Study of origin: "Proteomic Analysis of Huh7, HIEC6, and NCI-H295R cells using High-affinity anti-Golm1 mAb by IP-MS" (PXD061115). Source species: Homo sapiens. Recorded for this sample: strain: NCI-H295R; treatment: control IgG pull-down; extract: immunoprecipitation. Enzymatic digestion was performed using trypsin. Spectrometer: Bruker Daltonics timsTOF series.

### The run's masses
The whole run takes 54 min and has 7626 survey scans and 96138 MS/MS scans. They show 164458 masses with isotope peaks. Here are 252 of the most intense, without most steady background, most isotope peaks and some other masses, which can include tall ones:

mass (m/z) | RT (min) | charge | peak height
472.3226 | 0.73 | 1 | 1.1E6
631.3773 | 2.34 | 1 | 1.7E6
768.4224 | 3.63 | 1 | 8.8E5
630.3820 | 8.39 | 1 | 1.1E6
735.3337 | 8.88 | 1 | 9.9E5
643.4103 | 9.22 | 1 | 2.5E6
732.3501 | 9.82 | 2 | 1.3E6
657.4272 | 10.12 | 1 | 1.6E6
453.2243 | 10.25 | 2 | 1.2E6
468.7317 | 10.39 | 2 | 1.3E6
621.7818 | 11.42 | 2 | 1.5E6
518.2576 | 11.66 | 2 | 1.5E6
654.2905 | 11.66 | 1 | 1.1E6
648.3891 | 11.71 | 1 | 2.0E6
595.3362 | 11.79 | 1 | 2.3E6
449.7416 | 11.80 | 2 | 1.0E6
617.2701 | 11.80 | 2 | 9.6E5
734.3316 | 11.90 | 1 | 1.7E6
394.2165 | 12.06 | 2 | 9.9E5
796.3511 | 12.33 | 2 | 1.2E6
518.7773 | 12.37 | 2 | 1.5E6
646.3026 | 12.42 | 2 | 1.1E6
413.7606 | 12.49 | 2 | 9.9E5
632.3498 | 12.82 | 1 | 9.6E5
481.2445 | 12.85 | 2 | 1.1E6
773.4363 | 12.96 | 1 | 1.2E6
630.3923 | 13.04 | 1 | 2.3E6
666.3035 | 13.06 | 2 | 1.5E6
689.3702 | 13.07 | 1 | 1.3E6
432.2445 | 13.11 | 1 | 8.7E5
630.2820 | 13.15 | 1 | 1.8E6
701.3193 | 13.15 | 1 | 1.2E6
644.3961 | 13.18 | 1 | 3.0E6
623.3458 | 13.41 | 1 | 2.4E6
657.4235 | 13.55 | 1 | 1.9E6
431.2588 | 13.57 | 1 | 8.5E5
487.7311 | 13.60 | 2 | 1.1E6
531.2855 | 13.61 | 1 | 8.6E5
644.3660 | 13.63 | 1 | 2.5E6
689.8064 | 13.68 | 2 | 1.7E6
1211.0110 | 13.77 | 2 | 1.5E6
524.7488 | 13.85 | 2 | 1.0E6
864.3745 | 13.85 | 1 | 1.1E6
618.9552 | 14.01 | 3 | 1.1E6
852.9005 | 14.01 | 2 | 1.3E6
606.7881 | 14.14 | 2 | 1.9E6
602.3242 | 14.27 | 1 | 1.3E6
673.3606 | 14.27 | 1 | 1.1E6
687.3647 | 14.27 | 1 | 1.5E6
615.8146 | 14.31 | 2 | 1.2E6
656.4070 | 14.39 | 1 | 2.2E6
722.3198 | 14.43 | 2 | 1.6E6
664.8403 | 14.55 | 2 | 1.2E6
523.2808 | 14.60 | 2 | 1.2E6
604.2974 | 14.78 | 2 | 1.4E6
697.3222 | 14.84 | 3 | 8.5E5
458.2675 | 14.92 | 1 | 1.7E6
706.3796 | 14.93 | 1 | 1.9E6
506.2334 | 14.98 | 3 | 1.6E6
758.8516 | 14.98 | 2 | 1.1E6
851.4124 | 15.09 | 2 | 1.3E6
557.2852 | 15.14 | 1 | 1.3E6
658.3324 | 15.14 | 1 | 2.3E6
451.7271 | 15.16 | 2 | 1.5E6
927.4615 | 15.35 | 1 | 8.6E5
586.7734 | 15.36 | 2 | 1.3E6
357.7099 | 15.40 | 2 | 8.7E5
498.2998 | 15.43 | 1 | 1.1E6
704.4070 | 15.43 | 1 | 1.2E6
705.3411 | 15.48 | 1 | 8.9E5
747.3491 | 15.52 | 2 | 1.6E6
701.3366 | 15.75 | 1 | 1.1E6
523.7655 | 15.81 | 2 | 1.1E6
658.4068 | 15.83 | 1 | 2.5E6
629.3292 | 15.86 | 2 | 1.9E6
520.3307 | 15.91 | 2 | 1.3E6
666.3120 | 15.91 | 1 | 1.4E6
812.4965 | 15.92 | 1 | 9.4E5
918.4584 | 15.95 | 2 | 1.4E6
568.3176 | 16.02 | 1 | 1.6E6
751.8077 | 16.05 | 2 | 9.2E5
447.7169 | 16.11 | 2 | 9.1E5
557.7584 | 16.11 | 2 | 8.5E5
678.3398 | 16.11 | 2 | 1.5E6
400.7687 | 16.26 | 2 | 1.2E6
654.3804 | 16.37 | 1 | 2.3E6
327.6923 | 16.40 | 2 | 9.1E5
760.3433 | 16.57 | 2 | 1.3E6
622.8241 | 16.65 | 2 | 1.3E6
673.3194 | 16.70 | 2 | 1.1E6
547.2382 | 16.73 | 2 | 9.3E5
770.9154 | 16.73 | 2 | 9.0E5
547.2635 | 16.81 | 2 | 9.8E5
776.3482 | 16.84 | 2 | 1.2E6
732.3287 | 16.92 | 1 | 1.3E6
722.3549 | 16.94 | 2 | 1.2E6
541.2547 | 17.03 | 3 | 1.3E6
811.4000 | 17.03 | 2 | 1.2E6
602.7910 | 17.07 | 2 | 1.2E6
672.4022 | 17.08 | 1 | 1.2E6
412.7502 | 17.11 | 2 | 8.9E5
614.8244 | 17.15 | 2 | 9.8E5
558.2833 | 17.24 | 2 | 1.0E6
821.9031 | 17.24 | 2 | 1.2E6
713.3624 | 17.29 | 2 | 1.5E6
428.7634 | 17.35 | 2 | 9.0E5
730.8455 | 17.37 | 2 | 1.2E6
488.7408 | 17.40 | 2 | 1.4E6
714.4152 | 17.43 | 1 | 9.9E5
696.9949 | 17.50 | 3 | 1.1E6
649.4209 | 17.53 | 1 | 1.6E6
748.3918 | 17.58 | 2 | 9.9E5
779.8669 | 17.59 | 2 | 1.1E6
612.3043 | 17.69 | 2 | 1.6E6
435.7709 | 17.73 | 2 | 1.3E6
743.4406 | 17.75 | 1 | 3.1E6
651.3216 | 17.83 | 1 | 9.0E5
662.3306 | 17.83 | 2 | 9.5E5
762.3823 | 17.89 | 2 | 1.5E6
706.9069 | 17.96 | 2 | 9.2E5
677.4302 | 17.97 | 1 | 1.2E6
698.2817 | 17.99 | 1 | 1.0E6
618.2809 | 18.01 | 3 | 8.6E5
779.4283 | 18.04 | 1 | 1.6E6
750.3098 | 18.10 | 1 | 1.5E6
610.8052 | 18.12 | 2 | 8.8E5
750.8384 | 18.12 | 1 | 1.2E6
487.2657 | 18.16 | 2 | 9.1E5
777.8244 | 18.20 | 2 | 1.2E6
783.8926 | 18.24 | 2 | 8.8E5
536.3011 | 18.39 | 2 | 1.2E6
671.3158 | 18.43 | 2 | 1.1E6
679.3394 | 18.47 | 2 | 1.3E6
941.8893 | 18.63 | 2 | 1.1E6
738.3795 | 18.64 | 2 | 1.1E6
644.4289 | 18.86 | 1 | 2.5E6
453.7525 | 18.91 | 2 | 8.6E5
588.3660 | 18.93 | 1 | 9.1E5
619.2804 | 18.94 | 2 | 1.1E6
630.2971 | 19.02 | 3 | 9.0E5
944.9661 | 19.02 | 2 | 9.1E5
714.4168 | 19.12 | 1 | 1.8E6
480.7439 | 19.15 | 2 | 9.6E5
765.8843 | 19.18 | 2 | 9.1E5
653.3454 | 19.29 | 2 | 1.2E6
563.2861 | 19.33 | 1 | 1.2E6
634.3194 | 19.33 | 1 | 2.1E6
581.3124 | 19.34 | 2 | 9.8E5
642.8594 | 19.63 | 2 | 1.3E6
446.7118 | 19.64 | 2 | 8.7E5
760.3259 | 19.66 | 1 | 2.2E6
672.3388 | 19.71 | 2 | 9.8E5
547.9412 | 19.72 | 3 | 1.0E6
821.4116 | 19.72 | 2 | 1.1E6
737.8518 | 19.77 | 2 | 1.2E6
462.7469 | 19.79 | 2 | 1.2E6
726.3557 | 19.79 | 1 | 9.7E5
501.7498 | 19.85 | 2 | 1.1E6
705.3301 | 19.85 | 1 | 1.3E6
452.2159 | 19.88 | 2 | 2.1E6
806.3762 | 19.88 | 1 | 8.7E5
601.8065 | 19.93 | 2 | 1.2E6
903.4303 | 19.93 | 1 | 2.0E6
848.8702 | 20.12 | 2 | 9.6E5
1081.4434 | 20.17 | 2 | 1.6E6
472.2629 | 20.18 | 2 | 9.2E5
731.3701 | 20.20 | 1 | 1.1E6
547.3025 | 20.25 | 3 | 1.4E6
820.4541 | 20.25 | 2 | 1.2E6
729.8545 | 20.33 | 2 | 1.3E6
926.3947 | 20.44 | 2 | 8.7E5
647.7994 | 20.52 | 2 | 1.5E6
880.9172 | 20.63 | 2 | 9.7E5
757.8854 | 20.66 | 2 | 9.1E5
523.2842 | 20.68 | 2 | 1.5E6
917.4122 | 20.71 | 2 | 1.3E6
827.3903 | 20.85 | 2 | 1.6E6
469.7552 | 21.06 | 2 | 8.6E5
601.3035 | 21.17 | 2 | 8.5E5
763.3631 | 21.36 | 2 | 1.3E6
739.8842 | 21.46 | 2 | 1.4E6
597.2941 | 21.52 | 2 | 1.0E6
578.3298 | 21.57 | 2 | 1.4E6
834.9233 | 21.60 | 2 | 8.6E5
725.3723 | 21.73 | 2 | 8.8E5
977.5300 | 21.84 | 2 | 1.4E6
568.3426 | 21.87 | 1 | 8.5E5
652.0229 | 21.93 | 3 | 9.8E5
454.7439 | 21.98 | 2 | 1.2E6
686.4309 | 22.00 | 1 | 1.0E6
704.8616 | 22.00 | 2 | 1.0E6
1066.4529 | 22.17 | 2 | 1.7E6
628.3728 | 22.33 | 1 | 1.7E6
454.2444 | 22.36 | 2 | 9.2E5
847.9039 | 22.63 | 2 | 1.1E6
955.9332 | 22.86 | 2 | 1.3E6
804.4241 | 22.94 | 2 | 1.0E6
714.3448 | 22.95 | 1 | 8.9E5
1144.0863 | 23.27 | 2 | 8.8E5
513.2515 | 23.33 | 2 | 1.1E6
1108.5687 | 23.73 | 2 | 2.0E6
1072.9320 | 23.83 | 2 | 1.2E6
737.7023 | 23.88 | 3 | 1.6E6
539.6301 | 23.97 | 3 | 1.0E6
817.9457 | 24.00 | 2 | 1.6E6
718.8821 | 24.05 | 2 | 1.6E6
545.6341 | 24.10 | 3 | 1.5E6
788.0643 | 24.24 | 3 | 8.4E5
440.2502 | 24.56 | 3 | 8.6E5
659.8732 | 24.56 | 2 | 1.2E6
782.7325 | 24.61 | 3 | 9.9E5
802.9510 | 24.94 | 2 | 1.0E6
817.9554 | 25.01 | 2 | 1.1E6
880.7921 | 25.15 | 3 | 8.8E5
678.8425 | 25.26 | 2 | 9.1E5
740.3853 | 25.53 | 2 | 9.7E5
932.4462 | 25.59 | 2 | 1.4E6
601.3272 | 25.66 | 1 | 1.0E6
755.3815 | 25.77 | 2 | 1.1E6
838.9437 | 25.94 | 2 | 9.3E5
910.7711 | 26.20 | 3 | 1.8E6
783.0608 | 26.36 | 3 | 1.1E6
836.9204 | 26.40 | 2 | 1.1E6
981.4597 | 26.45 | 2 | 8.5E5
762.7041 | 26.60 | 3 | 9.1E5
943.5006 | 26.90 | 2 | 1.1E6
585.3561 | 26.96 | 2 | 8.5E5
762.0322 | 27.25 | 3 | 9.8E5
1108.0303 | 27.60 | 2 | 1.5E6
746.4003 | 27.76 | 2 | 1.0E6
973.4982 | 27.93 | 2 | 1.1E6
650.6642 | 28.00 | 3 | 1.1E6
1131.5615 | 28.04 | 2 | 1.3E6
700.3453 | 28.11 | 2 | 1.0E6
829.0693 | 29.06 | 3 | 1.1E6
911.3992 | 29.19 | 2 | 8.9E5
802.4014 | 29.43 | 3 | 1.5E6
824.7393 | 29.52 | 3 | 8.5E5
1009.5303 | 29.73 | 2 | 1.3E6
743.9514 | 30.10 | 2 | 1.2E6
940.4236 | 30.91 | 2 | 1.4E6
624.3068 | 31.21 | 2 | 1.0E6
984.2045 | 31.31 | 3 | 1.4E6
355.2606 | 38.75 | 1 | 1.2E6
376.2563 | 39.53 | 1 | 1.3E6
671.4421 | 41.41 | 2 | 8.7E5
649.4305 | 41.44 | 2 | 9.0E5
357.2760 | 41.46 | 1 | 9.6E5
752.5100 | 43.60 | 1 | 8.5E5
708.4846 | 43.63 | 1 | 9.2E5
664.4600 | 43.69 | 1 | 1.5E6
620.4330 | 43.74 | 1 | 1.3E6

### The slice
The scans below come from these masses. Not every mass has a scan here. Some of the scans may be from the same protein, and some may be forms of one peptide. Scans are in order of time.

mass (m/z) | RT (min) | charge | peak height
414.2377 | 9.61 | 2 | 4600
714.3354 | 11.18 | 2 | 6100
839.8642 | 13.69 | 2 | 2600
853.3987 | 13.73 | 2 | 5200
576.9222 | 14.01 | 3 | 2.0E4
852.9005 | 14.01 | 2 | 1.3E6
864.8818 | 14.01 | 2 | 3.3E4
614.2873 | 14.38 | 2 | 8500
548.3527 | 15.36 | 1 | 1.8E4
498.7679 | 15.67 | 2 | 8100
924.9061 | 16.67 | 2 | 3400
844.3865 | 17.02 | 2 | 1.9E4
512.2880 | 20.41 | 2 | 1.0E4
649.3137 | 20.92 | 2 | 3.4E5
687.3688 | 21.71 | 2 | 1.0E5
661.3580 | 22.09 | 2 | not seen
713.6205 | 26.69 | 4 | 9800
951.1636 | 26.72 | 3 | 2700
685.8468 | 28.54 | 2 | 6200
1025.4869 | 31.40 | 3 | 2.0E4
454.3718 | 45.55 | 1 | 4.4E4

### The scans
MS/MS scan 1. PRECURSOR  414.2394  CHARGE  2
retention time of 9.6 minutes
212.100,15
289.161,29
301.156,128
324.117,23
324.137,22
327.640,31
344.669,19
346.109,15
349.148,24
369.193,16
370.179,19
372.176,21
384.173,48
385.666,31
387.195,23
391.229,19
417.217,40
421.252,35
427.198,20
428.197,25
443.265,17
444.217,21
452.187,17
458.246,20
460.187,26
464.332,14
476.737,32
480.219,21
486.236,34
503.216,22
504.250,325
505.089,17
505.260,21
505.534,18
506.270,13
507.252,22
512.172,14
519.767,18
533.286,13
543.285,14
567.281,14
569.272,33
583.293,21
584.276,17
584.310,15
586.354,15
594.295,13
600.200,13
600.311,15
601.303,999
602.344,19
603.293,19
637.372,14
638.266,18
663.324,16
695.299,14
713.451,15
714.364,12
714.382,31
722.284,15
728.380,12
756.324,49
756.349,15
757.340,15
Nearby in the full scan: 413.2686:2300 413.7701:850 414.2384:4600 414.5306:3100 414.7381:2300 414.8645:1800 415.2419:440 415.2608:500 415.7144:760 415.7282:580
What each peak is: y_2 +NR at 289.161; y_3 +Q at 417.217; y_4 +S at 504.250; y_5 +P at 601.303; y_5^2 at 301.156; y_6 +L at 714.382; y_4-18 at 486.236; y_5-18 at 583.293; y_5-17 at 584.276
Sequence: LLPSQNR
Estimated probability: 0.99
Protein: Adenomatous polyposis coli protein (APC, P25054)

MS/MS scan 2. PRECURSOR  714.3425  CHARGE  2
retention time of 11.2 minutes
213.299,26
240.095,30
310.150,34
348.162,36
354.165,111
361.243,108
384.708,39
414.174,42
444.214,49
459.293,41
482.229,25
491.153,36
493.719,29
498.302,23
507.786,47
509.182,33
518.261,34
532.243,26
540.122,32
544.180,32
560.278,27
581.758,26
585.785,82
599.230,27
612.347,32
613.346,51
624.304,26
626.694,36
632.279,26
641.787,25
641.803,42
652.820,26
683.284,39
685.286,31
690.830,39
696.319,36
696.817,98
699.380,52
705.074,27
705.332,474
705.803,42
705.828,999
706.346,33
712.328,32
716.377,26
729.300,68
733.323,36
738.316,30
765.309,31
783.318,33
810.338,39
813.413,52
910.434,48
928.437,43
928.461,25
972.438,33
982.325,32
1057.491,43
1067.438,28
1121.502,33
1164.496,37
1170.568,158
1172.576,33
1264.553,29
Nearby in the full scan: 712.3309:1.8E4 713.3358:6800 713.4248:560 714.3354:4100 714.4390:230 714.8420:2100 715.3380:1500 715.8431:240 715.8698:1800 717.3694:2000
What each peak is: y_3 +LTK at 361.243; y_4 +H at 498.302; y_5 +N at 612.347; y_6 +S at 699.380; y_7 +N at 813.413; y_8 +D at 928.437; y_9 +E at 1057.491; y_10 +L at 1170.568; y_10^2 at 585.785; b_6 at 729.300; b_9 +SNH at 1067.438; y_8-18 at 910.434; y_11-17^2 at 641.803; b_2-18 at 240.095; b_3-17 at 354.165; b_4-18 at 482.229; b_10-18^2 at 581.758; b_11-17 at 1264.553; b_11-18^2 at 632.279; precursor-18^2 at 705.332; precursor-17^2 at 705.828
Sequence: QELEDNSNHLTK
Estimated probability: 0.99
Protein: Adenomatous polyposis coli protein (APC, P25054)

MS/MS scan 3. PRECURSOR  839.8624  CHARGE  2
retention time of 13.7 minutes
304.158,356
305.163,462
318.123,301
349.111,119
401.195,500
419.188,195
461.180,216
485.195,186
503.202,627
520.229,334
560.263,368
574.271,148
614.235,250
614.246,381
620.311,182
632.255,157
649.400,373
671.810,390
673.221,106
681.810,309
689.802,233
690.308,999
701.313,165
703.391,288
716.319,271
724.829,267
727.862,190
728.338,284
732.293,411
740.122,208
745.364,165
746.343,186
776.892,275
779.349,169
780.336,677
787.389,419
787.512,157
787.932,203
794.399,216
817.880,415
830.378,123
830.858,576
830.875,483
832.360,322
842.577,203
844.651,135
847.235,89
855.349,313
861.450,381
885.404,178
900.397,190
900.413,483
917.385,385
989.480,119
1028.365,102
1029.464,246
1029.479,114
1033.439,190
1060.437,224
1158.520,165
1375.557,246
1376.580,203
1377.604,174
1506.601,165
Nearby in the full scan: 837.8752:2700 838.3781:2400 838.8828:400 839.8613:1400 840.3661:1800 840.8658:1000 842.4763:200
What each peak is: y_2 +ER at 304.158; y_3 +D at 419.188; y_4 +T at 520.229; y_6 +C[+57.0215]V at 779.349; y_8 +LH at 1029.479; y_9 +E at 1158.520; b_9 at 900.413; b_10 +C[+57.0215] at 1060.437; b_13 +VTD at 1375.557; y_11-18^2 at 671.810; b_6-18 at 503.202; b_7-18 at 632.255; precursor-18^2 at 830.858
Sequence: SSGSTTELHC[+57.0215]VTDER
Estimated probability: 0.99
Protein: Adenomatous polyposis coli protein (APC, P25054)

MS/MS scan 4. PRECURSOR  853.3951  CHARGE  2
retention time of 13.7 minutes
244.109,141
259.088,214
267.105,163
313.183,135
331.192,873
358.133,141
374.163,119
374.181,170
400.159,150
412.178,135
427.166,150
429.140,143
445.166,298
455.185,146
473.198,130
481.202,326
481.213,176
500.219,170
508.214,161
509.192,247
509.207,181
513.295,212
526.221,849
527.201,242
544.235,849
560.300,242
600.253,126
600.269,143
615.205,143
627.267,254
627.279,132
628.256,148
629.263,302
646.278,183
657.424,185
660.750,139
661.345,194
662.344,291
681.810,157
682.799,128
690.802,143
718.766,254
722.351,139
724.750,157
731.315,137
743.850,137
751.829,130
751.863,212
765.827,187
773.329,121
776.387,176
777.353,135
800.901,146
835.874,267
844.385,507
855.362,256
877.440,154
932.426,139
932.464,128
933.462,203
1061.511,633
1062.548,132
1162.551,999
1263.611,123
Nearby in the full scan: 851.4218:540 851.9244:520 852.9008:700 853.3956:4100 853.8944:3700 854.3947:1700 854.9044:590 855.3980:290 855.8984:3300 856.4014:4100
What each peak is: y_3 +PSK at 331.192; y_5 +TQ at 560.300; y_6 +T at 661.345; y_7 +D at 776.387; y_9 +GV at 932.464; y_10 +Q[+0.9840] at 1061.511; y_11 +T at 1162.551; b_4 at 358.133; b_5 +S at 445.166; b_6 +V at 544.235; y_3-18 at 313.183; y_15-17^2 at 751.863; b_6-18 at 526.221; b_6-17 at 527.201; b_7-18 at 627.279; b_7-17 at 628.256; precursor-18^2 at 844.385
Sequence: ADGNSVTQ[+0.9840]GVDTTQPSK
Estimated probability: 0.95

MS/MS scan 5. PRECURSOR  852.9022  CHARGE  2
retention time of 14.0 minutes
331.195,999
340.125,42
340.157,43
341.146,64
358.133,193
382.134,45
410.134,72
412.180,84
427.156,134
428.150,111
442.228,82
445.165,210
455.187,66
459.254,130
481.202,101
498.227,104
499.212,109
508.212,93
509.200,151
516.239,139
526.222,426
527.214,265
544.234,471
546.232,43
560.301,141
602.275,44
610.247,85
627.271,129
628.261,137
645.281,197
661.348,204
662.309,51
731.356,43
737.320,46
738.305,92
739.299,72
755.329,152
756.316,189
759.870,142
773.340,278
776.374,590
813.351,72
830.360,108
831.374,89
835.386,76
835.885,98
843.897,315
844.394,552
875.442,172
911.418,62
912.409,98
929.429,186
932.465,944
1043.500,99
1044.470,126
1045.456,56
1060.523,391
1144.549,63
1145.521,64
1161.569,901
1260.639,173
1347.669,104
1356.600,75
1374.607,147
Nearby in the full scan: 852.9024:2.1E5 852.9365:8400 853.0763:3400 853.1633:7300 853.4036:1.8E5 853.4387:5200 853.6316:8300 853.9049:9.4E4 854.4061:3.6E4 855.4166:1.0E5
Relative to scan 4, this peptide measures about 0.99 Da lighter. Shared peaks include scan 4's b_4, b_5, b_6, y_3, y_5, y_6, y_7 and y_9. Moved by the same mass: that scan's y_10 to 1060.523, y_11 to 1161.569.
What each peak is: y_3 +PSK at 331.195; y_4 +Q at 459.254; y_5 +T at 560.301; y_6 +T at 661.348; y_7 +D at 776.374; y_8 +V at 875.442; y_9 +G at 932.465; y_10 +Q at 1060.523; y_11 +T at 1161.569; y_12 +V at 1260.639; y_13 +S at 1347.669; y_14^2 +N at 731.356; y_15^2 +G at 759.870; b_4 at 358.133; b_5 +S at 445.165; b_6 +V at 544.234; b_7 +T at 645.281; b_8 +Q at 773.340; b_9 +G at 830.360; b_10 +V at 929.429; b_14 at 1374.607; y_4-17 at 442.228; y_10-17 at 1043.500; y_11-17 at 1144.549; b_4-18 at 340.125; b_5-18 at 427.156; b_6-18 at 526.222; b_7-18 at 627.271; b_7-17 at 628.261; b_8-18 at 755.329; b_8-17 at 756.316; b_10-18 at 911.418; b_10-17 at 912.409; b_14-18 at 1356.600; a_6 at 516.239; precursor-18^2 at 843.897; precursor-17^2 at 844.394
Sequence: ADGNSVTQGVDTTQPSK
Estimated probability: 0.99

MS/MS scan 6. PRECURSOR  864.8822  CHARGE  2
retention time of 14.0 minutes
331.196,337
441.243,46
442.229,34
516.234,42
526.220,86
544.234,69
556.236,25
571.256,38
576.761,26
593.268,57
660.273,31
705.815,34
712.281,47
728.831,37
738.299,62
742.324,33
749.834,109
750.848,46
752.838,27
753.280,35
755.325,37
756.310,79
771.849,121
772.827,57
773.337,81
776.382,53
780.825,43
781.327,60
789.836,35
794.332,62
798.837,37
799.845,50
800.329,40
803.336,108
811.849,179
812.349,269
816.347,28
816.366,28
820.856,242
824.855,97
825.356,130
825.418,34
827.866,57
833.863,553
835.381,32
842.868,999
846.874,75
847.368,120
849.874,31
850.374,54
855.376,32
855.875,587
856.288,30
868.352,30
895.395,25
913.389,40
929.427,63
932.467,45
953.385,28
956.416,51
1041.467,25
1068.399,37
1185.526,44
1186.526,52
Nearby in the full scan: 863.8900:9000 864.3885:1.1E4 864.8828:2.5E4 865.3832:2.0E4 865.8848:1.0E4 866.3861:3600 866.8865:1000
What each peak is: y_3 +PSK at 331.196; y_7 at 800.329; y_9 +GV at 956.416; y_11 +TQ at 1185.526; y_11^2 at 593.268; y_15^2 at 771.849; b_6 at 544.234; b_8 +TQ at 773.337; b_10 +GV at 929.427; y_4-18 at 441.243; y_4-17 at 442.229; y_16-17^2 at 820.856; b_6-18 at 526.220; b_8-18 at 755.325; b_8-17 at 756.310; b_9-18 at 812.349; precursor-18^2 at 855.875; y_11 M+1 at 1186.526
Sequence: ADGNSVTQGVDTTQPSK plus an aluminium ion in place of three protons (+23.958 Da), site not determined
Estimated probability: 0.40

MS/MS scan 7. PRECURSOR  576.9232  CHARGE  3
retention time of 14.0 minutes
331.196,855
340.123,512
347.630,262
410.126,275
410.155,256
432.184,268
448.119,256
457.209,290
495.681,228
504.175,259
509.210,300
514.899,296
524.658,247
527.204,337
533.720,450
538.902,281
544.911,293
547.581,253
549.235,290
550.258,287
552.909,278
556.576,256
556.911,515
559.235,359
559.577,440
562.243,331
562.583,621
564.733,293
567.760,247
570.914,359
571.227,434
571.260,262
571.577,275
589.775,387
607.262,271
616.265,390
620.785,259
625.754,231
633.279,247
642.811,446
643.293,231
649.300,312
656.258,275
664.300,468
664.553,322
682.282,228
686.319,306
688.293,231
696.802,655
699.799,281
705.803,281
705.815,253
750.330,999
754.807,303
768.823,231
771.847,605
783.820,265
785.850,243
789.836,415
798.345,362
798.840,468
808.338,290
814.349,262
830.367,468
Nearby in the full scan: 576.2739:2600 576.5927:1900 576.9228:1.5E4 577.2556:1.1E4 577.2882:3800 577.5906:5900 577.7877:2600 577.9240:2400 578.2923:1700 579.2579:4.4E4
What each peak is: -
Sequence: unknown

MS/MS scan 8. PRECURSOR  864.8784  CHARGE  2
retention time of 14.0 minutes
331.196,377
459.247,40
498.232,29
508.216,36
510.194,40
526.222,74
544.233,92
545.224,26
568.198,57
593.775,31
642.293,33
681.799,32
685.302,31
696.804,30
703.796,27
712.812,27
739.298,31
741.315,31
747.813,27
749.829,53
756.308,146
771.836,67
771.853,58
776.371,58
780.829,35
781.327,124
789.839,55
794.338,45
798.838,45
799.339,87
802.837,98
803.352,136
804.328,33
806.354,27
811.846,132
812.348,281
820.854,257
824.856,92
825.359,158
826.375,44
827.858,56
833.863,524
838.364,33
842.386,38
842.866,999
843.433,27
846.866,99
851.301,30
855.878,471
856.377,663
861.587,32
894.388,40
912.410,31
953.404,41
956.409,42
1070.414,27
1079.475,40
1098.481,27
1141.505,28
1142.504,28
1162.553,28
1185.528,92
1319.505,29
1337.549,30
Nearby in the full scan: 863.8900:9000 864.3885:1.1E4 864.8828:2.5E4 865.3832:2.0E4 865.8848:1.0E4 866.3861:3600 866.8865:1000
What each peak is: -
Sequence: unknown

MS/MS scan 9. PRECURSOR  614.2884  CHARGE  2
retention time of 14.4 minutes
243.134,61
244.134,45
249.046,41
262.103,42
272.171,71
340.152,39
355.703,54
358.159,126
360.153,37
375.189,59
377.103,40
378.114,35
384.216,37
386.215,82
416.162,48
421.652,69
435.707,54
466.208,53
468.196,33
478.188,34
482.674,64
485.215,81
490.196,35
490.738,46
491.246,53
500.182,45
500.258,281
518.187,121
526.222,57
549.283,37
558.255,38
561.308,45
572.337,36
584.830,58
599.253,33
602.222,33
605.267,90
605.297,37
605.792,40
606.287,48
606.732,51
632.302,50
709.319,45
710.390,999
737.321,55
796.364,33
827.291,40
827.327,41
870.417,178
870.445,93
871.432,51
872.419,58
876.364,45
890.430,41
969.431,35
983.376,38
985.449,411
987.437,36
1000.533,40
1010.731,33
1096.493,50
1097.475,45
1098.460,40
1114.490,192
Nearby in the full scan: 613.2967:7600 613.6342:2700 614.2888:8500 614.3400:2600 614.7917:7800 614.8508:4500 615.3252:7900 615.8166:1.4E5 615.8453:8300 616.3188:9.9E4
What each peak is: y_2 +PR at 272.171; y_3 +N at 386.215; y_4 +N at 500.258; y_6 +PI at 710.390; y_6^2 at 355.703; y_7 +C[+57.0215] at 870.417; y_8 +D at 985.449; y_9 +E at 1114.490; b_2 +IE at 243.134; b_3 +D at 358.159; b_4 +C[+57.0215] at 518.187; y_9-18 at 1096.493; y_9-17 at 1097.475; b_3-18 at 340.152; b_4-18 at 500.182; a_4 at 490.196; precursor-18^2 at 605.297; internal C[+57.0215]PIN at 485.215
Sequence: IEDC[+57.0215]PINNPR
Estimated probability: 0.99
Protein: Adenomatous polyposis coli protein (APC, P25054)

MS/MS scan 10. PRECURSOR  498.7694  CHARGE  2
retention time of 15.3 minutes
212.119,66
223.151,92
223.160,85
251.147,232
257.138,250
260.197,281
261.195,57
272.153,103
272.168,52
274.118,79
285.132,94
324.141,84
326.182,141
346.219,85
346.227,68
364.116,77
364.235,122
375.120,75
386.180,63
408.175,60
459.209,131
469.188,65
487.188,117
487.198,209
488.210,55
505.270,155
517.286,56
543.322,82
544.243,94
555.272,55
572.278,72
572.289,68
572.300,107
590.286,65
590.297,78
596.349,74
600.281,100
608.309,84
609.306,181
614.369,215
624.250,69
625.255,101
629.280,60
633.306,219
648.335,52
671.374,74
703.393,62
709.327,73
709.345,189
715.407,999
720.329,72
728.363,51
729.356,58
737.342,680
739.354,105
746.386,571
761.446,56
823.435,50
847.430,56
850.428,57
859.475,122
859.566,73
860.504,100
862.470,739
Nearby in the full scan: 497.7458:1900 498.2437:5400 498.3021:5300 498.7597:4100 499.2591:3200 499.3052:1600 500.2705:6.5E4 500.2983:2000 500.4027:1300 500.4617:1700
What each peak is: y_2 +IK at 260.197; y_5 +EDE at 633.306; y_6 +I at 746.386; y_7 +I at 859.475; b_2 +HI at 251.147; b_3 +I at 364.235; b_5 +ED at 608.309; b_6 +E at 737.342; b_7 +I at 850.428; y_6-17 at 729.356; b_3-18 at 346.227; b_5-18 at 590.297; a_6 at 709.345; internal IEDE at 487.198
Sequence: HIIEDEIK
Estimated probability: 0.99
Protein: Adenomatous polyposis coli protein (APC, P25054)

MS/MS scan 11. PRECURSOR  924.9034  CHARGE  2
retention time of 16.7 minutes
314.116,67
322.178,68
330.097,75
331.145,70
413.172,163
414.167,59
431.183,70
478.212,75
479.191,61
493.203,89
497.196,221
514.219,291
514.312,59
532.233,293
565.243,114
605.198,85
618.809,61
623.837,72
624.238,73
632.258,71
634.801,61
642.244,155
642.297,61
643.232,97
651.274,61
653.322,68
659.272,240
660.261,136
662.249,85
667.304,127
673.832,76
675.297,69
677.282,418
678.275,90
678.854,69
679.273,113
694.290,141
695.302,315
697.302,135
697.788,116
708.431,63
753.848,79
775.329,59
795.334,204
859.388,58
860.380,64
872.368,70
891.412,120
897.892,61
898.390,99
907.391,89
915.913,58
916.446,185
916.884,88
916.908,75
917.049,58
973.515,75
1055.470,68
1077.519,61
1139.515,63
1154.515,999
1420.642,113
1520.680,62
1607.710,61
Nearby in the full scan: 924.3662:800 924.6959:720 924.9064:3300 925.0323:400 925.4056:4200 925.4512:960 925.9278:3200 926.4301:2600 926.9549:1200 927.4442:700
What each peak is: y_4 at 478.212; y_5 +S at 565.243; y_6 +E at 694.290; y_7 +T at 795.334; y_10 +PVY at 1154.515; b_4 at 431.183; b_5 +T at 532.233; b_6 +Y at 695.302; b_8 +PV at 891.412; b_4-18 at 413.172; b_5-18 at 514.219; b_6-18 at 677.282; b_6-17 at 678.275; b_7-17 at 775.329; a_6 at 667.304
Sequence: NQSTTYPVYTESTDDK
Estimated probability: 0.99
Protein: Adenomatous polyposis coli protein (APC, P25054)

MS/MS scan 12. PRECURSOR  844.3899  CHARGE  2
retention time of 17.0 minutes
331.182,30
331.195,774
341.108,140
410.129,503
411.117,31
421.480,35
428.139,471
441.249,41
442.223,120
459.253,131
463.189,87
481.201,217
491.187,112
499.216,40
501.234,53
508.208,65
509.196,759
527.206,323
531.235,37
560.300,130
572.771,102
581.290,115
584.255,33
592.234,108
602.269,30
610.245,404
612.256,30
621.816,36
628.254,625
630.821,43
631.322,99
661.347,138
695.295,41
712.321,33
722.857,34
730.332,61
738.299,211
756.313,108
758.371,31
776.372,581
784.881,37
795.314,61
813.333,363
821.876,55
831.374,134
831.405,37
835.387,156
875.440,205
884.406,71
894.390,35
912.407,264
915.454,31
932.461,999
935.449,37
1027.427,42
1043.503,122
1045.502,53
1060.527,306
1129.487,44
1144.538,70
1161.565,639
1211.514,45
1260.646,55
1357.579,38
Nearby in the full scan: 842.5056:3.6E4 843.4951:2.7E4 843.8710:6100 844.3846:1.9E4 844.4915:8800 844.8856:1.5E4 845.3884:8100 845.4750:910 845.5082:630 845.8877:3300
Against scan 5, this peptide measures about 17.02 Da lighter. Recurring here: that scan's y_5, y_6, y_7, y_8, y_9, y_10, y_11 and y_12. Moved by the same mass: that scan's b_4 to 341.108, b_5 to 428.139, b_6 to 527.206, b_7 to 628.254, b_8 to 756.313.
What each peak is: y_3 +PSK at 331.195; y_4 +Q at 459.253; y_5 +T at 560.300; y_6 +T at 661.347; y_7 +D at 776.372; y_8 +V at 875.440; y_9 +G at 932.461; y_10 +Q at 1060.527; y_11 +T at 1161.565; y_11^2 at 581.290; y_12 +V at 1260.646; y_12^2 at 630.821; b_4 at 341.108; b_5 +S at 428.139; b_6 +V at 527.206; b_7 +T at 628.254; b_8 +Q at 756.313; b_9 +G at 813.333; b_10 +V at 912.407; b_11 +D at 1027.427; b_14 +TTQ at 1357.579; y_4-17 at 442.223; y_7-18 at 758.371; y_10-17 at 1043.503; y_11-17 at 1144.538; y_11-17^2 at 572.771; y_12-18^2 at 621.816; b_5-18 at 410.129; b_5-17 at 411.117; b_6-18 at 509.196; b_7-18 at 610.245; b_8-18 at 738.299; b_10-18 at 894.390; b_13-18 at 1211.514; a_6 at 499.216; a_10 at 884.406; precursor-18^2 at 835.387
Sequence: ADGN[-17.0265]SVTQGVDTTQPSK
Estimated probability: 0.70

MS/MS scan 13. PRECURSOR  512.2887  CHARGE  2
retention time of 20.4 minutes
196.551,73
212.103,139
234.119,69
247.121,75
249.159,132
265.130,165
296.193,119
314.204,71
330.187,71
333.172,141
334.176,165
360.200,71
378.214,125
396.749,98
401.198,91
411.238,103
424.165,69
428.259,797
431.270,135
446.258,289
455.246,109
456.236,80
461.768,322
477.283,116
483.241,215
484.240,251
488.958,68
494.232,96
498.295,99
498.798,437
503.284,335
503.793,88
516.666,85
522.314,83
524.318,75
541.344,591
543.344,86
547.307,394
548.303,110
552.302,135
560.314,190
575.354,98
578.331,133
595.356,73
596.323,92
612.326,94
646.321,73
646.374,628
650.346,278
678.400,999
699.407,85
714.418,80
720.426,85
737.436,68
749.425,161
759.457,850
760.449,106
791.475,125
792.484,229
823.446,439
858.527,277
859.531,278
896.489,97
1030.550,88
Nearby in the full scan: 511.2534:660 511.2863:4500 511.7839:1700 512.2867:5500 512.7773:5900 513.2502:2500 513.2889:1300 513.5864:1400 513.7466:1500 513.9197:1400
What each peak is: y_4 at 428.259; y_5 +I at 541.344; y_6 +H at 678.400; y_7 +I at 791.475; y_8^2 +M at 461.768; b_4 at 483.241; b_5 +I at 596.323; y_4-17 at 411.238; y_5-17 at 524.318; precursor-18^2 at 503.284
Sequence: TMIHIPGVR
Estimated probability: 0.99
Protein: Adenomatous polyposis coli protein (APC, P25054)

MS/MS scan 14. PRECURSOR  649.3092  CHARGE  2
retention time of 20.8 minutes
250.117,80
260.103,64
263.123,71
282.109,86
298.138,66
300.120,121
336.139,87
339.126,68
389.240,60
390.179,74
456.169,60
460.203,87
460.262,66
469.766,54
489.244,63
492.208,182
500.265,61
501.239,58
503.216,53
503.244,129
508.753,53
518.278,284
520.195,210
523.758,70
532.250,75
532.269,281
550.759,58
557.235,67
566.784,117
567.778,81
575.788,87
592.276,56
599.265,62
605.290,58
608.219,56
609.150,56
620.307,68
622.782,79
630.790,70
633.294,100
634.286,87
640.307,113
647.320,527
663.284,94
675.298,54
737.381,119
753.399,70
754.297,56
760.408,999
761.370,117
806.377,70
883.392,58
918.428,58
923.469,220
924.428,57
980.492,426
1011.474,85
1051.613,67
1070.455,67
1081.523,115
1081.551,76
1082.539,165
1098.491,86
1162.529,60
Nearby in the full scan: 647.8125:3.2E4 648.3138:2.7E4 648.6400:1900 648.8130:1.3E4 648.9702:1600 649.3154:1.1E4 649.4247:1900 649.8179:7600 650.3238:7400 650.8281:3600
What each peak is: y_3 +LEK at 389.240; y_4 +E at 518.278; y_5 +E at 647.320; y_6 +L at 760.408; y_7 +Y at 923.469; y_8 +G at 980.492; y_9 +T at 1081.551; y_4-18 at 500.265; y_9-18^2 at 532.269; y_10-18^2 at 575.788; b_3-18 at 300.120; b_5-18 at 520.195; b_6-18 at 633.294; precursor-18^2 at 640.307
Sequence: ESTGYLEELEK
Estimated probability: 0.99
Protein: Adenomatous polyposis coli protein (APC, P25054)

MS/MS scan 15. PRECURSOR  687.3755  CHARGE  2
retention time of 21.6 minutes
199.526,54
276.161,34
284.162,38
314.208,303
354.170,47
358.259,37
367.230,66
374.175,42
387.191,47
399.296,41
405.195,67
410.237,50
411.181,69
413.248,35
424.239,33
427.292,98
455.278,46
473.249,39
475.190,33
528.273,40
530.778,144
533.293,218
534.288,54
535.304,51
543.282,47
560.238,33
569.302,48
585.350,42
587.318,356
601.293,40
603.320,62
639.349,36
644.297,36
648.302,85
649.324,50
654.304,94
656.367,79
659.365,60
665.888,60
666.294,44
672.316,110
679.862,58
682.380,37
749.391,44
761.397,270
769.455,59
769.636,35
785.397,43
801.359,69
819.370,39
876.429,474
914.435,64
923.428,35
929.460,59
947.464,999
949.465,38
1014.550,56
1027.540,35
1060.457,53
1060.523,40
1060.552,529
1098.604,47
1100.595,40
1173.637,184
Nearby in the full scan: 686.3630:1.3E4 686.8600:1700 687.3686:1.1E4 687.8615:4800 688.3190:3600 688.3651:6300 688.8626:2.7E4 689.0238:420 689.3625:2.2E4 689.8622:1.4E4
What each peak is: y_2 +EK at 276.161; y_3 +E at 405.195; y_4 +K at 533.293; y_6 +LD at 761.397; y_7 +D at 876.429; y_8 +A at 947.464; y_9 +L at 1060.552; y_9^2 at 530.778; y_10 +L at 1173.637; y_10^2 at 587.318; b_3 +SLL at 314.208; b_4 +L at 427.292; b_10 at 1098.604; y_3-18 at 387.191; y_8-18 at 929.460; a_4 at 399.296
Sequence: SLLLADLDKEEK
Estimated probability: 0.99
Protein: Adenomatous polyposis coli protein (APC, P25054)

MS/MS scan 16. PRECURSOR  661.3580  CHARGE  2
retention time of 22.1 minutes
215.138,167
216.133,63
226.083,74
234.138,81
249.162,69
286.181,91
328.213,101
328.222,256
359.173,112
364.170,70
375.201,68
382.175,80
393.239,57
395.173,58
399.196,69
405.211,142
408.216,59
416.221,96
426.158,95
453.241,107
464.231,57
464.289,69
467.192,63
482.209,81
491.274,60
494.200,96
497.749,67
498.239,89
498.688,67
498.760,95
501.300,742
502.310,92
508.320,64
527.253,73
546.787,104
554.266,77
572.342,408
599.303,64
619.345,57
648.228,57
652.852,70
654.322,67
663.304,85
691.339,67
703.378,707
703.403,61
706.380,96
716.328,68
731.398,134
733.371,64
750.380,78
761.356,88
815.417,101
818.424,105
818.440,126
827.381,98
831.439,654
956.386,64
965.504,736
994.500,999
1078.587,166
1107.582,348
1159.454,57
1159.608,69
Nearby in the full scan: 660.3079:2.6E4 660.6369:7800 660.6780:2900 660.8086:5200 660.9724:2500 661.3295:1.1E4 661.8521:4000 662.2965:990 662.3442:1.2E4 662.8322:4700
What each peak is: y_5 at 501.300; y_6 +A at 572.342; y_7 +M at 703.378; y_8 +Q at 831.439; y_8^2 at 416.221; y_9 +Y at 994.500; y_9^2 at 497.749; y_10 +I at 1107.582; b_2 +TL at 215.138; b_3 +I at 328.222; b_5 +YQ at 619.345; b_6 +M at 750.380; y_2-18 at 216.133; precursor-17^2 at 652.852; internal IYQ at 405.211
Sequence: TLIYQMAPAVSK
Estimated probability: 0.99
Protein: Adenomatous polyposis coli protein (APC, P25054)
Looks chimeric with: NMLFSGTNIAAGK/2 at m/z 662.34, with b_3 at 359.173; y_8 at 731.398; y_10 at 965.504; y_11 at 1078.587

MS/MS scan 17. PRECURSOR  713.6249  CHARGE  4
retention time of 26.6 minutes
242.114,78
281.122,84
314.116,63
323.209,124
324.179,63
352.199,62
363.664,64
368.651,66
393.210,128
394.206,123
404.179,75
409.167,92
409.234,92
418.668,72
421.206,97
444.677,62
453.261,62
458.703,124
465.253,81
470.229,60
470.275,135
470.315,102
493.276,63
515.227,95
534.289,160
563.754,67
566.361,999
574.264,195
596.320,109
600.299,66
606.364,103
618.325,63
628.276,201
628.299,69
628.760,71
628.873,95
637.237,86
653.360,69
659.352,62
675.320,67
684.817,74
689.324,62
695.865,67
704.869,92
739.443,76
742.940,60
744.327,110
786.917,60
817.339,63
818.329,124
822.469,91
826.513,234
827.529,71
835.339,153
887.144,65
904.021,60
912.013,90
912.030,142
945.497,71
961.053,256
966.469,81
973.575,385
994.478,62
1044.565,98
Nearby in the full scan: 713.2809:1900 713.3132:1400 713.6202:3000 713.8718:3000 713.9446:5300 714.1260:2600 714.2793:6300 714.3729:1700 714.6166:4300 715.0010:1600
What each peak is: y_5 at 566.361; y_7 +IF at 826.513; y_8 +F at 973.575; y_11^2 +PSV at 628.873; y_17^2 at 912.030; b_5 at 574.264; b_6 +T at 675.320; b_7 +C[+57.0215] at 835.339; b_9^2 +PP at 515.227; b_10^2 +P at 563.754; b_11^2 +E at 628.276; b_12^2 +L at 684.817; b_7-18 at 817.339; b_7-17 at 818.329; b_7-18^2 at 409.167; internal GPS at 242.114; internal PPK at 323.209; internal PPPE at 421.206; internal FPPK at 470.275; internal PPPEL at 534.289
Sequence: TC[+57.0215]SKPTC[+57.0215]PPPELLGGPSVFIFPPKPK
Estimated probability: 0.90

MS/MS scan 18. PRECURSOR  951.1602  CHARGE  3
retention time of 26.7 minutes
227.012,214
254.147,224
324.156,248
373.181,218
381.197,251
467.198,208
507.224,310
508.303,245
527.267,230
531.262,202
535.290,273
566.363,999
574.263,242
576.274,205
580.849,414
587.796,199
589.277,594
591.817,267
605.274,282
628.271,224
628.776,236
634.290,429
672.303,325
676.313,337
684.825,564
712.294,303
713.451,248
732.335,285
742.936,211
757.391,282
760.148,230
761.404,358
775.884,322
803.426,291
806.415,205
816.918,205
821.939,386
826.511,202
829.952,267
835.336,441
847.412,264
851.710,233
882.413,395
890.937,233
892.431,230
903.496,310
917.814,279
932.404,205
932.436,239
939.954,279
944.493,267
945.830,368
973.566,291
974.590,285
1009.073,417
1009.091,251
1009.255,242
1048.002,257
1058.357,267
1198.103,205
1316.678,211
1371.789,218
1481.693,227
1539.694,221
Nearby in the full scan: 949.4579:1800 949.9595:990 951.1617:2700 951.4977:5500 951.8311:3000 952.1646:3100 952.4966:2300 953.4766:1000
Same neutral mass as scan 17, at another charge and at about the same time. Shared peaks include that scan's b_5, b_7, b_11^2, b_12^2, y_5, y_7 and y_8.
What each peak is: y_5 at 566.363; y_7 +IF at 826.511; y_8 +F at 973.566; y_19^2 at 1009.073; b_5 at 574.263; b_7 +TC[+57.0215] at 835.336; b_8 +P at 932.404; b_11^2 +PPE at 628.271; b_12^2 +L at 684.825; b_13 +L at 1481.693; b_18^2 at 939.954; y_17-17^2 at 903.496; b_11^2 M+1 at 628.776
Sequence: TC[+57.0215]SKPTC[+57.0215]PPPELLGGPSVFIFPPKPK
Estimated probability: 0.80

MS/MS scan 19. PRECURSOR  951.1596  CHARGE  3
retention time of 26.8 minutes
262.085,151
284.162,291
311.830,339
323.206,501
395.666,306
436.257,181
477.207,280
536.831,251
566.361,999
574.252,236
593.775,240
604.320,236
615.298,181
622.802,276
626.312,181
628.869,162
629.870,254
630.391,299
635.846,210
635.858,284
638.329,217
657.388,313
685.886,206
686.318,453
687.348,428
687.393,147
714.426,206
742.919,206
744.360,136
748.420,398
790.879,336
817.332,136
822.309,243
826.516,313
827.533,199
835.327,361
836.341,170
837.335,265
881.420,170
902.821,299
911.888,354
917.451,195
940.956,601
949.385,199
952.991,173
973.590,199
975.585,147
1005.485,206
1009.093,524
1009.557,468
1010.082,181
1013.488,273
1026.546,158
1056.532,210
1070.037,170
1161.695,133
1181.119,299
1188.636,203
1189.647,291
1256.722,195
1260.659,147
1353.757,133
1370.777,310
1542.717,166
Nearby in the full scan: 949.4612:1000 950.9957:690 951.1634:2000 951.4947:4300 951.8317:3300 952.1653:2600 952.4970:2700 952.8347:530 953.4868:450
Same neutral mass as scan 17, in a different charge state and at about the same time. The peaks in common include that scan's y_5, y_7, y_8 and y_11^2.
What each peak is: y_5 at 566.361; y_7 +IF at 826.516; y_8 +F at 973.590; y_9^2 +V at 536.831; y_11 +PS at 1256.722; y_11^2 at 628.869; y_12^2 +G at 657.388; y_13 +G at 1370.777; y_13^2 at 685.886; y_19^2 at 1009.093; b_2 +TC[+57.0215] at 262.085; b_4 +SK at 477.207; b_19^2 at 1013.488; b_20^2 +I at 1070.037; y_13-17 at 1353.757; b_7-18 at 817.332; b_17-18^2 at 881.420; internal PPK at 323.206
Sequence: TC[+57.0215]SKPTC[+57.0215]PPPELLGGPSVFIFPPKPK
Estimated probability: 0.90

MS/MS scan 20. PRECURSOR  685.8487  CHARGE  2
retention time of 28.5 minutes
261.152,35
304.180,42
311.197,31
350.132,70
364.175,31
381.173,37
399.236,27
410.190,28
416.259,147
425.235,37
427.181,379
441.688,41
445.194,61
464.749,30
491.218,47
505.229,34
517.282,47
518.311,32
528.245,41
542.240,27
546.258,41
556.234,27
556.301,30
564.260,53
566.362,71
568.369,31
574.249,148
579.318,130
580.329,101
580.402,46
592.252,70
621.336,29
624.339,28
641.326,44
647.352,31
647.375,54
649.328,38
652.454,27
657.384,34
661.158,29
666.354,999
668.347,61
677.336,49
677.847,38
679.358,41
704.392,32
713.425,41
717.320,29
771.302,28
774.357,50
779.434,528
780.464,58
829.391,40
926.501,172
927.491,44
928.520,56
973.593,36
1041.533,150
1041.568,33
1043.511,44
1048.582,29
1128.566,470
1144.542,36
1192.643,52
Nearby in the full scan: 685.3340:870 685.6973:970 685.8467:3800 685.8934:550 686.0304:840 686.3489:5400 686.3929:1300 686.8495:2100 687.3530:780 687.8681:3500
What each peak is: y_3 +LQR at 416.259; y_4 +Y at 579.318; y_5 +S at 666.354; y_6 +I at 779.434; y_7 +F at 926.501; y_8 +D at 1041.533; y_9 +S at 1128.566; y_10^2 +L at 621.336; b_4 at 445.194; b_5 +F at 592.252; y_3-17 at 399.236; y_5-17 at 649.328; b_4-18 at 427.181; b_5-18 at 574.249; b_7-18 at 774.357; a_5 at 564.260; precursor-17^2 at 677.336; internal SDF at 350.132
Sequence: ELSDFISYLQR
Estimated probability: 0.99
Protein: Protein disulfide-isomerase A3 (PDIA3, P30101)

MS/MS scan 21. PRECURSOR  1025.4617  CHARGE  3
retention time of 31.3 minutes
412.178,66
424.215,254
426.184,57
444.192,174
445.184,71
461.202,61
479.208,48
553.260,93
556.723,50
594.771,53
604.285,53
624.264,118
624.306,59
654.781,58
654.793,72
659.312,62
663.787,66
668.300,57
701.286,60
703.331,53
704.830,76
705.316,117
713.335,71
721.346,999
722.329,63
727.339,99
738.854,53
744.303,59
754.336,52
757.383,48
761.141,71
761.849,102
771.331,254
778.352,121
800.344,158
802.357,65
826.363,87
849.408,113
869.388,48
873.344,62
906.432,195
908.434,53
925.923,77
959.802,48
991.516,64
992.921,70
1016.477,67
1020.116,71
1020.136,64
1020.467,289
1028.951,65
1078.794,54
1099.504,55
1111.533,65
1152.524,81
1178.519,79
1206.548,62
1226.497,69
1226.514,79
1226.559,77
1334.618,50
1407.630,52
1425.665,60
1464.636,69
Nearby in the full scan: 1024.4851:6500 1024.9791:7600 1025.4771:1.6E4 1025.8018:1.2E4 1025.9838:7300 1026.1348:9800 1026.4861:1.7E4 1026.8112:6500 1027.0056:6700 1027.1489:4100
What each peak is: y_3 +NYK at 424.215; y_4 +E at 553.260; y_5 +A at 624.306; y_6 +P at 721.346; y_7 +Q at 849.408; y_8 +G at 906.432; y_9 +N at 1020.467; y_10 +W at 1206.548; y_11 +Q at 1334.618; y_19^2 at 1152.524; y_23^2 at 1407.630; b_5 at 624.264; b_6 +F at 771.331; b_12 at 1425.665; y_6-18 at 703.331; y_10-18^2 at 594.771; internal PAEN at 412.178
Sequence: M[+15.9949]ITDFFPEDITVEWQWNGQPAENYK
Estimated probability: 0.99

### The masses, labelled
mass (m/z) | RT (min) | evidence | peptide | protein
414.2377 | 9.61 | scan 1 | LLPSQNR | APC
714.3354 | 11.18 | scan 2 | QELEDNSNHLTK | APC
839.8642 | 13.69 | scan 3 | SSGSTTELHC[+57.0215]VTDER | APC
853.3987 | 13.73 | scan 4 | ADGNSVTQ[+0.9840]GVDTTQPSK | -
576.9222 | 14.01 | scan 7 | unlabelled | -
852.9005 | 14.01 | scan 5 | ADGNSVTQGVDTTQPSK | -
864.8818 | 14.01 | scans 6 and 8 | ADGNSVTQGVDTTQPSK plus an aluminium ion in place of three protons (+23.958 Da), site not determined (only a guess) | -
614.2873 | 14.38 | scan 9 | IEDC[+57.0215]PINNPR | APC
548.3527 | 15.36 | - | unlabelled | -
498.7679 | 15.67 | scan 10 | HIIEDEIK | APC
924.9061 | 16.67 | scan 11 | NQSTTYPVYTESTDDK | APC
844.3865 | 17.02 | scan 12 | ADGN[-17.0265]SVTQGVDTTQPSK (uncertain) | -
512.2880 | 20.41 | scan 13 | TMIHIPGVR | APC
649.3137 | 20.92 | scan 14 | ESTGYLEELEK | APC
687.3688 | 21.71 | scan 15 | SLLLADLDKEEK | APC
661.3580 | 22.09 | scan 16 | TLIYQMAPAVSK | APC
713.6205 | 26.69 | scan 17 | TC[+57.0215]SKPTC[+57.0215]PPPELLGGPSVFIFPPKPK | -
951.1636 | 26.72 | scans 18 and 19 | TC[+57.0215]SKPTC[+57.0215]PPPELLGGPSVFIFPPKPK | -
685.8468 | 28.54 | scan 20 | ELSDFISYLQR | PDIA3
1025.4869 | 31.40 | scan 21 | M[+15.9949]ITDFFPEDITVEWQWNGQPAENYK | -
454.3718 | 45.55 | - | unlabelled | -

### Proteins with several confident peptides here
- Scans 1, 2, 3, 9, 10, 11, 13, 14, 15 and 16: 10 peptides of Adenomatous polyposis coli protein (APC, P25054). These scans cover residues 25-36, 129-139, 142-153, 905-919, 1054-1061, 1070-1085, 1617-1623, 2229-2237, 2642-2653 and 2661-2670 of its 2843 residues.